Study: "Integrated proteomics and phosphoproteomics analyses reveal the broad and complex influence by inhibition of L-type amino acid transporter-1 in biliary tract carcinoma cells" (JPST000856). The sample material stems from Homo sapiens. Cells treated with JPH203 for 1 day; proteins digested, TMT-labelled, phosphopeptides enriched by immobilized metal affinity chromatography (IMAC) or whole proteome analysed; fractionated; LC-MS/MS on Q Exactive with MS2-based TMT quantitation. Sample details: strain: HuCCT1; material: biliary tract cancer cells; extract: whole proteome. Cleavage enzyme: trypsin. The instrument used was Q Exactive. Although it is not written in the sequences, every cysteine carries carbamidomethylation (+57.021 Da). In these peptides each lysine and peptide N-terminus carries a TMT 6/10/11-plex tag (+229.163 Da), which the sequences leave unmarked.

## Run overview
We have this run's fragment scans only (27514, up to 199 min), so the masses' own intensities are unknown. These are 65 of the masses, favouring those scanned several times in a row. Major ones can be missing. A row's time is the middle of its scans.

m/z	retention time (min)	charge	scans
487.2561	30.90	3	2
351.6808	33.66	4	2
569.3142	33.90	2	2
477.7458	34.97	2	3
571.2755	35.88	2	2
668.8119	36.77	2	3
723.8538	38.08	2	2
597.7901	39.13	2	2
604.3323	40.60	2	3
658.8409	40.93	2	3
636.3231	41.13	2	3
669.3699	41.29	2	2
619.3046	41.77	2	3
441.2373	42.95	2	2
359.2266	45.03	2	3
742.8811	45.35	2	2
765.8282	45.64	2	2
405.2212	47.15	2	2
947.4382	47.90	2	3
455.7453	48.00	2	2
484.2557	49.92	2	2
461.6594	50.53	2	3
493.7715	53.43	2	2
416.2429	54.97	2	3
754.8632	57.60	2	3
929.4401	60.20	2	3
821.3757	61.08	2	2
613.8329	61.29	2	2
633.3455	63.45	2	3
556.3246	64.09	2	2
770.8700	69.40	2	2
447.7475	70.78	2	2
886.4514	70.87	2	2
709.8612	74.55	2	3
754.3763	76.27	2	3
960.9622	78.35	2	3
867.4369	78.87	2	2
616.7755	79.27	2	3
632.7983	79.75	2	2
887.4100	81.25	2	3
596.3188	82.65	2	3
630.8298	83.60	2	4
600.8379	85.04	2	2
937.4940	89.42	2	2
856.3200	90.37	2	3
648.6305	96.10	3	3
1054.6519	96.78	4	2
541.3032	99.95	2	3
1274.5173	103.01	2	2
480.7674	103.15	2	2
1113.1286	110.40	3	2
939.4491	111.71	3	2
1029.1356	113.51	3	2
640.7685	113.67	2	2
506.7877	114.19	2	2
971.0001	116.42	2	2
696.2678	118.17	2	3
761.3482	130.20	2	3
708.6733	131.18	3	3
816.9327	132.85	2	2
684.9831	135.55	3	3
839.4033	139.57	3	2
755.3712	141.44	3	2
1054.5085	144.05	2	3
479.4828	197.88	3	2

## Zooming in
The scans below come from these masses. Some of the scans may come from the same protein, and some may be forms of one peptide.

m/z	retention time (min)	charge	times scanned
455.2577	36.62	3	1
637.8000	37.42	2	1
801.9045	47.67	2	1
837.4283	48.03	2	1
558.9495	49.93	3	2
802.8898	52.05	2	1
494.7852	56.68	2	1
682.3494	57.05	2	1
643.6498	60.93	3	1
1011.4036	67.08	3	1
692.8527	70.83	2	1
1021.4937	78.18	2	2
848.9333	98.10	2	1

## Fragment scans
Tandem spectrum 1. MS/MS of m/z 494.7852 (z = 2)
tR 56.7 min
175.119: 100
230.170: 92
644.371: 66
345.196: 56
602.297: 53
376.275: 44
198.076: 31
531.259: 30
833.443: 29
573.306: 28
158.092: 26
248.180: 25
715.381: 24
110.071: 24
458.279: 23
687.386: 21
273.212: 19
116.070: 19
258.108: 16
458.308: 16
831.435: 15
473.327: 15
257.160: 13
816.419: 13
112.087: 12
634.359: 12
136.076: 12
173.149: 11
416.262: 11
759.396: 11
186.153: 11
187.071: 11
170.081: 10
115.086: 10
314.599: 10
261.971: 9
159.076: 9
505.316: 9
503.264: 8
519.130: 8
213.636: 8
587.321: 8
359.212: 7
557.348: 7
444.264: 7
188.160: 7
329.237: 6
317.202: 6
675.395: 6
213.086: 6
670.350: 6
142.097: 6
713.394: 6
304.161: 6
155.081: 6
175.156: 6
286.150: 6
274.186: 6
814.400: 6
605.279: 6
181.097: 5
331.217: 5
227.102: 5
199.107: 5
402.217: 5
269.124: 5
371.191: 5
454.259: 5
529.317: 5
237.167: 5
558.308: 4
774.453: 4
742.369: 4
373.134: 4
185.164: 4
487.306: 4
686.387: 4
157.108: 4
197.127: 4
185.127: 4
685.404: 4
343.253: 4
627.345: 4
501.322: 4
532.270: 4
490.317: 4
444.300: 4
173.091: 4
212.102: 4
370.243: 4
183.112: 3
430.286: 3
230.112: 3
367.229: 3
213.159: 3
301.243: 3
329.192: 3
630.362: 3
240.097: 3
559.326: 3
Top candidate: N(deam)GEALVR
P(correct): 99%
Protein: Epithelial splicing regulatory protein 1 (ESRP1, Q6NXG1)
Peak labels:
ion	m/z
R-NH3 immonium	112.09
y1-H2O+	157.11
y1-NH3+	158.09
y1+	175.12
whole tag	230.17
int GEA-H2O	240.10
y2-NH3+	257.16
int GEA	258.11
y2+	274.19
a1+	317.20
b1+	345.20
y3-NH3+	370.24
int GEAL	371.19
b2+	402.22
y4+	458.31
a3+	503.26
b3+	531.26
b4+	602.30
y6-NH3+	627.35
y6+	644.37
a5+	687.39
b5+	715.38

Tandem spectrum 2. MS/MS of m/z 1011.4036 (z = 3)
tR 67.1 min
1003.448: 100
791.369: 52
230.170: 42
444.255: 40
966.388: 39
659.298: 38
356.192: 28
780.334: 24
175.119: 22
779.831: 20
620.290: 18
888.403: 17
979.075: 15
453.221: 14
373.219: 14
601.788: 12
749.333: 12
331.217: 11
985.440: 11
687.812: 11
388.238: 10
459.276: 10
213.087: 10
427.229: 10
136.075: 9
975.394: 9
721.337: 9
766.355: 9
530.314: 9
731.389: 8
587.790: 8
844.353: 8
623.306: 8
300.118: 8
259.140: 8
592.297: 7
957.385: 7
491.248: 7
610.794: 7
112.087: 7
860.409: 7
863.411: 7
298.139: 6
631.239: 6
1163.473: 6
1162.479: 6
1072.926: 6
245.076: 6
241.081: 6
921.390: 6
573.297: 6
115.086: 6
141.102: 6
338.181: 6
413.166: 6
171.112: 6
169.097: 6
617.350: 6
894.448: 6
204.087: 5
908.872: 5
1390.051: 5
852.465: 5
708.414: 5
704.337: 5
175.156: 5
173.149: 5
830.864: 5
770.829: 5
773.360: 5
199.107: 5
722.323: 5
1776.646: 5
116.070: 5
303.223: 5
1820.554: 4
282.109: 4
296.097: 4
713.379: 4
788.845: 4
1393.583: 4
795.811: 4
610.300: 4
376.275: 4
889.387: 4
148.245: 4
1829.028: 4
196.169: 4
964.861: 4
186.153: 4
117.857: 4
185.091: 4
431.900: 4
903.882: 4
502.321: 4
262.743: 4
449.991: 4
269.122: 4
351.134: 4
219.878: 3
Top candidate: TCEERPAEDGS(ph)DEEDPDSMEAPTR
P(correct): 99%
Protein: WD repeat-containing protein 55 (WDR55, Q9H6Y2)
Peak labels:
ion	m/z
R-NH3 immonium	112.09
int PA-CO	141.10
int PA	169.10
int PT-CO	171.11
y1+	175.12
int DP-CO	185.09
int PT	199.11
int DP	213.09
whole tag	230.17
int ED	245.08
y2-NH3+	259.14
int PDS-H2O	282.11
int PAE	298.14
int PDS	300.12
a1+	303.22
b1+	331.22
y3-NH3+	356.19
y3+	373.22
int PAED	413.17
y4-NH3+	427.23
y4+	444.26
b5++	453.22
b2+	491.25
y5+	573.30
a3+	592.30
b8++	601.79
b3+	620.29
int PDSMEA	631.24
b9++	659.30
b10++	687.81
y6+	704.34
a4+	721.34
b11-H3PO4++	722.32
b4+	749.33
y7-H2O+	773.36
b12-H3PO4++	779.83
b12-H3PO4++ iso1	780.33
y7+	791.37
b13-H3PO4++	844.35
b5-NH3+	888.40
b14-H3PO4++	908.87
b15-H3PO4++	966.39
y9-H2O+	985.44
y9+	1003.45

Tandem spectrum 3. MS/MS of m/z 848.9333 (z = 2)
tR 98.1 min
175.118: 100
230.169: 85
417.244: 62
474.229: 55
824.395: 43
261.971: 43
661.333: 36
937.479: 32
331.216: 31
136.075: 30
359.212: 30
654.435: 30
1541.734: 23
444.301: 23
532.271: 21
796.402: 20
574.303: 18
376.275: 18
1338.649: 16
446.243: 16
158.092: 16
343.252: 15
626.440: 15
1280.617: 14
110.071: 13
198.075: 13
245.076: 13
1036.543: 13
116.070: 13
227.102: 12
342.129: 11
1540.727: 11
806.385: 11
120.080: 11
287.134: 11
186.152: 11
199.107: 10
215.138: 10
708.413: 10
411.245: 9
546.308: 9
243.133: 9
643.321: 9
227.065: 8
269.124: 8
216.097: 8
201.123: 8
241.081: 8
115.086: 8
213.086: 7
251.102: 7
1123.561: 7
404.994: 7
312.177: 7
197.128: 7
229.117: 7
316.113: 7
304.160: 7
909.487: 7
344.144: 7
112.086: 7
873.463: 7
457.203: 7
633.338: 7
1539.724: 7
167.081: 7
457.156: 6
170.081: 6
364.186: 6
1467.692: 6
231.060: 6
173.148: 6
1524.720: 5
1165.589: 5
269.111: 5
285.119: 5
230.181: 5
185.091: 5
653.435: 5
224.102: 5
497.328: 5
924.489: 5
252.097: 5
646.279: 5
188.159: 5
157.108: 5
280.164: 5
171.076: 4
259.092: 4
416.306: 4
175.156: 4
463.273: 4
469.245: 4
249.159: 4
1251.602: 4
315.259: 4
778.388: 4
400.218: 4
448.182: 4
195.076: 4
Top candidate: ESQSYLVEDLER
P(correct): 99%
Protein: Apoptosis-associated speck-like protein containing a CARD (PYCARD, Q9ULZ3)
Peak labels:
ion	m/z
R-NH3 immonium	112.09
Y immonium	136.08
y1-H2O+	157.11
y1-NH3+	158.09
y1+	175.12
int VE-CO	201.12
int LE-CO	215.14
int SQ	216.10
int ED-H2O	227.07
int VE	229.12
whole tag	230.17
int LE	243.13
int ED	245.08
int SY	251.10
y2-NH3+	287.13
y2+	304.16
a1+	331.22
int VED	344.14
b1+	359.21
int SYL	364.19
y3-NH3+	400.22
y3+	417.24
b2+	446.24
y4+	532.27
a3+	546.31
b3+	574.30
a4+	633.34
b4-H2O+	643.32
b4+	661.33
a5+	796.40
b5-H2O+	806.39
b5+	824.40
y7+	873.46
a6+	909.49
b6+	937.48
b7+	1036.54
y9+	1123.56
b8+	1165.59
b9+	1280.62
y11+	1338.65

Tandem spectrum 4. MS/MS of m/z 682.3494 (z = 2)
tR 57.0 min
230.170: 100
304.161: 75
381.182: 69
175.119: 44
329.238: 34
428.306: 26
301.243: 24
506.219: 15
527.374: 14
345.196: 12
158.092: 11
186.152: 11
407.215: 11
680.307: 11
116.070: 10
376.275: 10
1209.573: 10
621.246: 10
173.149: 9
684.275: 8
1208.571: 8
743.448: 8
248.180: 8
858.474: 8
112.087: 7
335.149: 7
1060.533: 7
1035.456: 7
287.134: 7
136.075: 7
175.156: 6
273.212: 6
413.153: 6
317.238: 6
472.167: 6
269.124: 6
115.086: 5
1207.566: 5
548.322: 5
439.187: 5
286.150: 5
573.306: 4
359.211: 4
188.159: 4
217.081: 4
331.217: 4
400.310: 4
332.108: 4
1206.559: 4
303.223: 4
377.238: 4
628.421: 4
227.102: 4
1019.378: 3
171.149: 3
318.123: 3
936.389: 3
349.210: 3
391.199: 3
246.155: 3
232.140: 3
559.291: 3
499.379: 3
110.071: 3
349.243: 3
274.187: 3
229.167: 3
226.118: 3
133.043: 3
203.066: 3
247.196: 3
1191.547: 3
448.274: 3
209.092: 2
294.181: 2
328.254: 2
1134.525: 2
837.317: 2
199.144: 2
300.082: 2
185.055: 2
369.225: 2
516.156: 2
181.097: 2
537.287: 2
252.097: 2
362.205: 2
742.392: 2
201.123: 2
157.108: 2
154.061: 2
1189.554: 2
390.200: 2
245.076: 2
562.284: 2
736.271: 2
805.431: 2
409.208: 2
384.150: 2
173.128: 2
Top candidate: VVVTDDSDER
P(correct): 99%
Protein: Myb-binding protein 1A (MYBBP1A, Q9BQG0)
Peak labels:
ion	m/z
R-NH3 immonium	112.09
y1-H2O+	157.11
y1-NH3+	158.09
y1+	175.12
whole tag	230.17
y2-H2O+	286.15
y2-NH3+	287.13
a1+	301.24
y2+	304.16
b1+	329.24
int TDD	332.11
a2+	400.31
b2+	428.31
a3+	499.38
y4+	506.22
b3+	527.37
y5+	621.25
b4+	628.42
y6+	736.27
b5+	743.45
y7+	837.32
b6+	858.47
y8+	936.39
y9+	1035.46
b8+	1060.53

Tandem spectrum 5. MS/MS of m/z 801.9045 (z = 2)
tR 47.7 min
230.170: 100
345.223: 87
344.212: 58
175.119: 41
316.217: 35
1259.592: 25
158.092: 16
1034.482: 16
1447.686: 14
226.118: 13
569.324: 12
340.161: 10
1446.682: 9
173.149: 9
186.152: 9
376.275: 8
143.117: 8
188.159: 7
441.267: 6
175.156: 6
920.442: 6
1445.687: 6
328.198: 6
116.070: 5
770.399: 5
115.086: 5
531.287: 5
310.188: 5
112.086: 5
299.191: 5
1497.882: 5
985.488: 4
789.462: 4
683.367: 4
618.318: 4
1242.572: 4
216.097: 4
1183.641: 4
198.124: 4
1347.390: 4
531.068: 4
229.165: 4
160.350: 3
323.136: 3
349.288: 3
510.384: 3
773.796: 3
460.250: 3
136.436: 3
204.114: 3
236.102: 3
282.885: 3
Top candidate: NPQNSSQSADGLR
P(correct): 99%
Protein: Splicing factor U2AF 35 kDa subunit (U2AF1, Q01081)
Peak labels:
ion	m/z
R-NH3 immonium	112.09
y1-NH3+	158.09
y1+	175.12
int PQ-CO	198.12
int SQ	216.10
int PQ	226.12
whole tag	230.17
a1+	316.22
y3-NH3+	328.20
int PQN	340.16
b1+	344.21
y3+	345.22
b2+	441.27
y4+	460.25
y5+	531.29
b3+	569.32
y6+	618.32
b4+	683.37
b5+	770.40
y9+	920.44
b7+	985.49
y10+	1034.48
y12-NH3+	1242.57
y12+	1259.59

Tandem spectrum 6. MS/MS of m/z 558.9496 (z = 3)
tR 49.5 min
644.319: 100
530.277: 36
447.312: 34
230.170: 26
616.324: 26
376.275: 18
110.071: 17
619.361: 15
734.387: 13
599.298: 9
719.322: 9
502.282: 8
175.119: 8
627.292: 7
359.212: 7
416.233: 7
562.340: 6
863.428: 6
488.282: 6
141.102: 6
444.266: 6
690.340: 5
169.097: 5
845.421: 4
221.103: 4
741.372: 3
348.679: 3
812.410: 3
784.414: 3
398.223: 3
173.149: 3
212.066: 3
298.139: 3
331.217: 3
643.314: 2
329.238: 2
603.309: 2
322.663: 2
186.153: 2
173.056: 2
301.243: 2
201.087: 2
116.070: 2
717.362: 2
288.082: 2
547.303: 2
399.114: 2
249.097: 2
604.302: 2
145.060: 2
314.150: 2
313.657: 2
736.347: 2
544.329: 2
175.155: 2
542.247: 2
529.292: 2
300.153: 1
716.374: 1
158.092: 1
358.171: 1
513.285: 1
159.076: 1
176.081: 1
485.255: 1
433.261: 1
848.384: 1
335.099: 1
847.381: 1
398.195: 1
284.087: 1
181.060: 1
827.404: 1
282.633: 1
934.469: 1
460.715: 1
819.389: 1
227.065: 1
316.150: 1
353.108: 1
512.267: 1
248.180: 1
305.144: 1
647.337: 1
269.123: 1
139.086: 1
Top candidate: EGNNPAEN(deam)GDAK
P(correct): 99%
Protein: Non-histone chromosomal protein HMG-17 (HMGN2, P05204)
Peak labels:
ion	m/z
int PA-CO	141.10
int N(deam)G-CO	145.06
int PA	169.10
int N(deam)G	173.06
int AE	201.09
whole tag	230.17
int N(deam)GD	288.08
int PAE	298.14
a1+	331.22
b1+	359.21
y1+	376.28
b2-H2O+	398.22
b2+	416.23
y2+	447.31
a3+	502.28
b3-H2O+	512.27
b3+	530.28
y3-H2O+	544.33
y3+	562.34
a4+	616.32
y4+	619.36
b4-NH3+	627.29
b4+	644.32
y5-H2O+	716.37
y5-NH3+	717.36
y5+	734.39
b5+	741.37
a6+	784.41
b6+	812.41
y6-H2O+	845.42
y6+	863.43
y7+	934.47

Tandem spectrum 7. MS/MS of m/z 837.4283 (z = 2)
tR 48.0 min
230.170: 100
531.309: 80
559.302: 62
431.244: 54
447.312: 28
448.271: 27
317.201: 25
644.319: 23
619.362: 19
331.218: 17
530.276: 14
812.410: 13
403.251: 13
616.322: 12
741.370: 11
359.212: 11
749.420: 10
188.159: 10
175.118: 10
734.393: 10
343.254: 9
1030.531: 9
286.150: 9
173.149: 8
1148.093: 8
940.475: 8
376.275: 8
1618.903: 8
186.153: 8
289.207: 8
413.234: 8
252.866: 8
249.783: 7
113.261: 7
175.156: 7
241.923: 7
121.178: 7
Against scan 6, this peptide measures about 0.98 Da lighter. The peaks in common include scan 6's b1+, b3+, b4+, b5+, b6+, y1+, y2+ and y4+.
Top candidate: EGNNPAENGDAK
P(correct): 99%
Protein: Non-histone chromosomal protein HMG-17 (HMGN2, P05204)
Peak labels:
ion	m/z
whole tag	230.17
a1+	331.22
b1+	359.21
y1+	376.28
y2+	447.31
b3+	530.28
a4+	616.32
y4+	619.36
b4+	644.32
b5+	741.37
b6+	812.41
y8+	1030.53

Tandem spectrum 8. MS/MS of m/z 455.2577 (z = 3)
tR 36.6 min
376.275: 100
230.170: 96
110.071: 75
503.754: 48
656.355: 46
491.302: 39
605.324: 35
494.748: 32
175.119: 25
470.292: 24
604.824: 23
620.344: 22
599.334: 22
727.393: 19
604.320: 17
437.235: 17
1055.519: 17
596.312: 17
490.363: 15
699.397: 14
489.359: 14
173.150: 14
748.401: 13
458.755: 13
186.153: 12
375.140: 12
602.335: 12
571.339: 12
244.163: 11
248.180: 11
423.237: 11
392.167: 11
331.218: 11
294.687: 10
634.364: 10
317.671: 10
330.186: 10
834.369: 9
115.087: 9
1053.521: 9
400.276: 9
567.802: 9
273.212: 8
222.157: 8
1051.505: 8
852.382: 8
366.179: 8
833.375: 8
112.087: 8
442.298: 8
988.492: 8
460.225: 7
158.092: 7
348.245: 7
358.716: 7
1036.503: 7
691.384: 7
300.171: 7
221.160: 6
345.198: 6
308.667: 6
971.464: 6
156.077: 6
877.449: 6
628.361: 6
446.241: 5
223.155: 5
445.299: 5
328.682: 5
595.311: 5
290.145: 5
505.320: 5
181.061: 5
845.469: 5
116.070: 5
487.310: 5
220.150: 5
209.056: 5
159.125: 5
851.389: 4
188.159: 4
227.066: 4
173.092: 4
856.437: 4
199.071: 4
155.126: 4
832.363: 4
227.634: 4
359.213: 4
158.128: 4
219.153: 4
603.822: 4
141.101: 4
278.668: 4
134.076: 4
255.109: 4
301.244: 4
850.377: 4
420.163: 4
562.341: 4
Top candidate: TREGAEDK
P(correct): 99%
Protein: Golgi-resident adenosine 3',5'-bisphosphate 3'-phosphatase (BPNT2, Q9NX62)
Peak labels:
ion	m/z
R-NH3 immonium	112.09
whole tag	230.17
b2++	244.16
b3-NH3++	300.17
b4-NH3++	328.68
b1+	331.22
y1+	376.28
b6++	437.24
b2-NH3+	470.29
y2+	491.30
b7++	494.75
b3-NH3+	599.33
y3-H2O+	602.34
y3+	620.34
b4-NH3+	656.36
y4+	691.38
b5-NH3+	727.39
y5+	748.40
b6-NH3+	856.44
y6+	877.45
b7-NH3+	971.46
b7+	988.49

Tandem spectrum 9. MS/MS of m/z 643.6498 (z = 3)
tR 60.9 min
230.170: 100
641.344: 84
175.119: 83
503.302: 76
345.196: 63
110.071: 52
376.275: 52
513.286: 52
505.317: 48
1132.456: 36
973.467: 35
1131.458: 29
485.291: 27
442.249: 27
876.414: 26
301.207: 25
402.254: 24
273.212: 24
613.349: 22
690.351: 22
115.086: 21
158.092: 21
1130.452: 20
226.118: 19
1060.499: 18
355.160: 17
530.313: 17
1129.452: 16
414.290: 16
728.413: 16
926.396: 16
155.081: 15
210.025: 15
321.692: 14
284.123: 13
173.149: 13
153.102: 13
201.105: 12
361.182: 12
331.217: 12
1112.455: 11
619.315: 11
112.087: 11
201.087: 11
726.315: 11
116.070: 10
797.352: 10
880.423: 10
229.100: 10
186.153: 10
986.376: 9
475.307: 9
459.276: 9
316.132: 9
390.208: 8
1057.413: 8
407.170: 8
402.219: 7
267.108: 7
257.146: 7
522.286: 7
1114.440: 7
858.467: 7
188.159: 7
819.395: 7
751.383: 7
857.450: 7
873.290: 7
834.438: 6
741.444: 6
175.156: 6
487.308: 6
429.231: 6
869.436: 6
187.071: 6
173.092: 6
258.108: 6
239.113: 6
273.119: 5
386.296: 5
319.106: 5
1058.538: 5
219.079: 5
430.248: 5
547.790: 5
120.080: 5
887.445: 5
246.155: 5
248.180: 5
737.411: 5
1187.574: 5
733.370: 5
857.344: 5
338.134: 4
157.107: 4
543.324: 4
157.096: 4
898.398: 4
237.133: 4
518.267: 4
Top candidate: DPAQPMSPGEATQSGAR
P(correct): 99%
Protein: Myb-binding protein 1A (MYBBP1A, Q9BQG0)
Peak labels:
ion	m/z
R-NH3 immonium	112.09
y1-H2O+	157.11
y1-NH3+	158.09
y1+	175.12
whole tag	230.17
y2+	246.16
int GEA	258.11
int QSG	273.12
int PGE	284.12
int PMS	316.13
b1+	345.20
int PGEA	355.16
y4+	390.21
b2+	442.25
a3+	485.29
b3+	513.29
y5+	518.27
a4+	613.35
y6+	619.32
b4+	641.34
y7+	690.35
y8+	819.40
b6+	869.44
y9+	876.41
y10+	973.47
y11+	1060.50

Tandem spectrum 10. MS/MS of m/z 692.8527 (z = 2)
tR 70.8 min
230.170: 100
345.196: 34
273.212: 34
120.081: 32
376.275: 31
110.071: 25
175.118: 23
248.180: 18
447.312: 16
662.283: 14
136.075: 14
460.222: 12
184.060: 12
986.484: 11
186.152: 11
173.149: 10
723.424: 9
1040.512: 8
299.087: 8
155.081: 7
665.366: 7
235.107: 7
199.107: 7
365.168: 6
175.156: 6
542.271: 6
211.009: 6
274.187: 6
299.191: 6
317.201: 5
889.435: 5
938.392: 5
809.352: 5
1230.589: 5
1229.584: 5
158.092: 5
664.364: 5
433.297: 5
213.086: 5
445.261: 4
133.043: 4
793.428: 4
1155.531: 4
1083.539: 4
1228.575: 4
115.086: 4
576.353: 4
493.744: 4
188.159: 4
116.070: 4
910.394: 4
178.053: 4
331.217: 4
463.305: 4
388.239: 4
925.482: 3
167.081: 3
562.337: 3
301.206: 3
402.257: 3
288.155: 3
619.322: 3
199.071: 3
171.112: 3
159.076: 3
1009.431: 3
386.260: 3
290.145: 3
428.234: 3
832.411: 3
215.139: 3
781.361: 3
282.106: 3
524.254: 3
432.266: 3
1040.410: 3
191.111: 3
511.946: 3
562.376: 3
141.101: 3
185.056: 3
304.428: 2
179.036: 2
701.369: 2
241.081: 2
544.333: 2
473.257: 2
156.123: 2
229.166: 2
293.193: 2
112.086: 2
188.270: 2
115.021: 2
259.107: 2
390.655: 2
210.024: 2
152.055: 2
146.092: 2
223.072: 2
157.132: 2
Top candidate: N(deam)DSDFEAK
P(correct): 99%
Protein: Ubiquitin-associated protein 2 (UBAP2, Q5T6F2)
Peak labels:
ion	m/z
F immonium	120.08
whole tag	230.17
a1+	317.20
b1+	345.20
y1+	376.28
y2+	447.31
b2+	460.22
y3+	576.35
b4+	662.28
y4+	723.42
b5+	809.35
a6+	910.39
y6+	925.48
b6+	938.39
b7+	1009.43
y7+	1040.51

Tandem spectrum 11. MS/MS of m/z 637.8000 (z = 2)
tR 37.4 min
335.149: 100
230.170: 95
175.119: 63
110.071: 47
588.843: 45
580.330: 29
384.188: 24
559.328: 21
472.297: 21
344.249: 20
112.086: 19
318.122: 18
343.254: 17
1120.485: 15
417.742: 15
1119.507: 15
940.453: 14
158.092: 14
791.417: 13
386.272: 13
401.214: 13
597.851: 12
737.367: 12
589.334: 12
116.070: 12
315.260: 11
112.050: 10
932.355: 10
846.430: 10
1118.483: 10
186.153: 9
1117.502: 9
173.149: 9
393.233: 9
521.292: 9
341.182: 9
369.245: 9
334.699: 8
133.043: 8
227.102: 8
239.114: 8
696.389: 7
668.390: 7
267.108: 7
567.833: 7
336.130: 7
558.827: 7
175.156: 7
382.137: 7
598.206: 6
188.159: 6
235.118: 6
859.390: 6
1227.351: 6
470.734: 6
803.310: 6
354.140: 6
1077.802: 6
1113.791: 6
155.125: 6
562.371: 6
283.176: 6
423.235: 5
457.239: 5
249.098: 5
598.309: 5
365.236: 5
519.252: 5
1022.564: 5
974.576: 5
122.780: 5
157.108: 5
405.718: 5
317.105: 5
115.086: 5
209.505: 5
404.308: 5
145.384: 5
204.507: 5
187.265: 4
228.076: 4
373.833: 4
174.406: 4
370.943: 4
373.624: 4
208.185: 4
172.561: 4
Top candidate: IESHEDCR
P(correct): 90%
Protein: Rho guanine nucleotide exchange factor 26 (ARHGEF26, Q96DR7)
Peak labels:
ion	m/z
H immonium	110.07
R-NH3 immonium	112.09
C(cam) immonium	133.04
y1-H2O+	157.11
y1-NH3+	158.09
y1+	175.12
whole tag	230.17
a1+	315.26
y2-NH3+	318.12
y2+	335.15
int ESH-H2O	336.13
b1+	343.25
int ESH	354.14
int HED	382.14
b6++	470.73
b2+	472.30
b3+	559.33
a4+	668.39
b4+	696.39
y6+	803.31
y7+	932.36
b6+	940.45

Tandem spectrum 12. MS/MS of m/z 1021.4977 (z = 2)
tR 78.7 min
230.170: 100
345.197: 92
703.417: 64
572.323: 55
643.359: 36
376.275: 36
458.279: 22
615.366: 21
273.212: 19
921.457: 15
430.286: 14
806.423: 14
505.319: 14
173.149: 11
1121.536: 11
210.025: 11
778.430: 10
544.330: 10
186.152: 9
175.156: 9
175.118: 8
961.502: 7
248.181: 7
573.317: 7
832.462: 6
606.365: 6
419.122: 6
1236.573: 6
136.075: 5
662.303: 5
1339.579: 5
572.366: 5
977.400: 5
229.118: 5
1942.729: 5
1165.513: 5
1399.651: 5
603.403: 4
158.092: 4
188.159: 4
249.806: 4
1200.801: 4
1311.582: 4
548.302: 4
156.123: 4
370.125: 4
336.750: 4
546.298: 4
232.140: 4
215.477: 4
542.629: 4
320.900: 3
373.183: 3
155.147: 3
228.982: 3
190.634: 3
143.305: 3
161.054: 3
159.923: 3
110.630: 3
Top candidate: DINAYN(deam)CEEPTEK
P(correct): 99%
Protein: Peroxiredoxin-6 (PRDX6, P30041)
Peak labels:
ion	m/z
Y immonium	136.08
whole tag	230.17
b1+	345.20
y1+	376.28
int CEE	419.12
a2+	430.29
b2+	458.28
y2+	505.32
a3+	544.33
b3+	572.32
y3+	606.37
a4+	615.37
b4+	643.36
y4+	703.42
a5+	778.43
b5+	806.42
y5+	832.46
b6+	921.46
y6+	961.50
y7+	1121.54
y8+	1236.57
b9+	1339.58

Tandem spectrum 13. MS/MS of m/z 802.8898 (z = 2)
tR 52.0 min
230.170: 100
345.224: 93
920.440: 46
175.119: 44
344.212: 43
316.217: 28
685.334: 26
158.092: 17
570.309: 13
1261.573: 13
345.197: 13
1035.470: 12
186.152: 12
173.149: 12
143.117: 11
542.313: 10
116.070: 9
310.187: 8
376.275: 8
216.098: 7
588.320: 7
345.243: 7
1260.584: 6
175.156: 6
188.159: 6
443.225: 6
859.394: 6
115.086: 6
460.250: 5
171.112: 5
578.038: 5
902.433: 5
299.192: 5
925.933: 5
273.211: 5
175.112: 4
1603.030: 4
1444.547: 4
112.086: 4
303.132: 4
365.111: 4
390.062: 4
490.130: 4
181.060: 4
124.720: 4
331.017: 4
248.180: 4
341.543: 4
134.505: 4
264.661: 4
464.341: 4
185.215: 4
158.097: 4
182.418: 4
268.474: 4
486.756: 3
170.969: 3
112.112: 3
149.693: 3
Relative to scan 5, this peptide measures about 1.97 Da heavier. Shared peaks include scan 5's b1+, y1+, y3+, y4+ and y9+. Shifted by that mass: that scan's b4+ to 685.33, y12+ to 1261.57.
Top candidate: NPQ(deam)N(deam)SSQSADGLR
P(correct): 90%
Close rivals: N(deam)PQN(deam)SSQSADGLR 5%
Localization is not certain.
Protein: Splicing factor U2AF 35 kDa subunit (U2AF1, Q01081)
Peak labels (best match):
ion	m/z
R-NH3 immonium	112.09
int GL-CO	143.12
y1-NH3+	158.09
int GL	171.11
y1+	175.12
int SQ	216.10
whole tag	230.17
int SSQ	303.13
a1+	316.22
b1+	344.21
y3+	345.22
y4-NH3+	443.23
y4+	460.25
a3+	542.31
b3+	570.31
b4+	685.33
b6+	859.39
y9-H2O+	902.43
y9+	920.44
y10+	1035.47
y12+	1261.57

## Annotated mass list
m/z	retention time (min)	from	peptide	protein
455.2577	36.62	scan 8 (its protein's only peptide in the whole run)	TREGAEDK	BPNT2 (rests on one peptide)
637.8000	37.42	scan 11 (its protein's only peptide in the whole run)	IESHEDCR	ARHGEF26 (rests on one peptide)
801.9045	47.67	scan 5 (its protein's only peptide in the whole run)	NPQNSSQSADGLR	U2AF1 (rests on one peptide)
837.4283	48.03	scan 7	EGNNPAENGDAK	HMGN2
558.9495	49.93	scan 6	EGNNPAEN(deam)GDAK	HMGN2
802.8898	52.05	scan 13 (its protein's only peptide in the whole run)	NPQ(deam)N(deam)SSQSADGLR (site uncertain)	U2AF1 (rests on one peptide)
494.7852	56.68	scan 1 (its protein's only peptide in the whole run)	N(deam)GEALVR	ESRP1 (rests on one peptide)
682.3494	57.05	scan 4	VVVTDDSDER	MYBBP1A
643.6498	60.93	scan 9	DPAQPMSPGEATQSGAR	MYBBP1A
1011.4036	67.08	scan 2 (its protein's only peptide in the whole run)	TCEERPAEDGS(ph)DEEDPDSMEAPTR	WDR55 (rests on one peptide)
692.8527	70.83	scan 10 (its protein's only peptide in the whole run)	N(deam)DSDFEAK	UBAP2 (rests on one peptide)
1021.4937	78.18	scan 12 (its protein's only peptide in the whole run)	DINAYN(deam)CEEPTEK	PRDX6 (rests on one peptide)
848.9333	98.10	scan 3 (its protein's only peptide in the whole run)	ESQSYLVEDLER	PYCARD (rests on one peptide)

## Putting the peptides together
- Scans 4 and 9: 2 peptides of Myb-binding protein 1A (MYBBP1A, Q9BQG0). These scans cover residues 5-21 and 705-714 of its 1328 residues.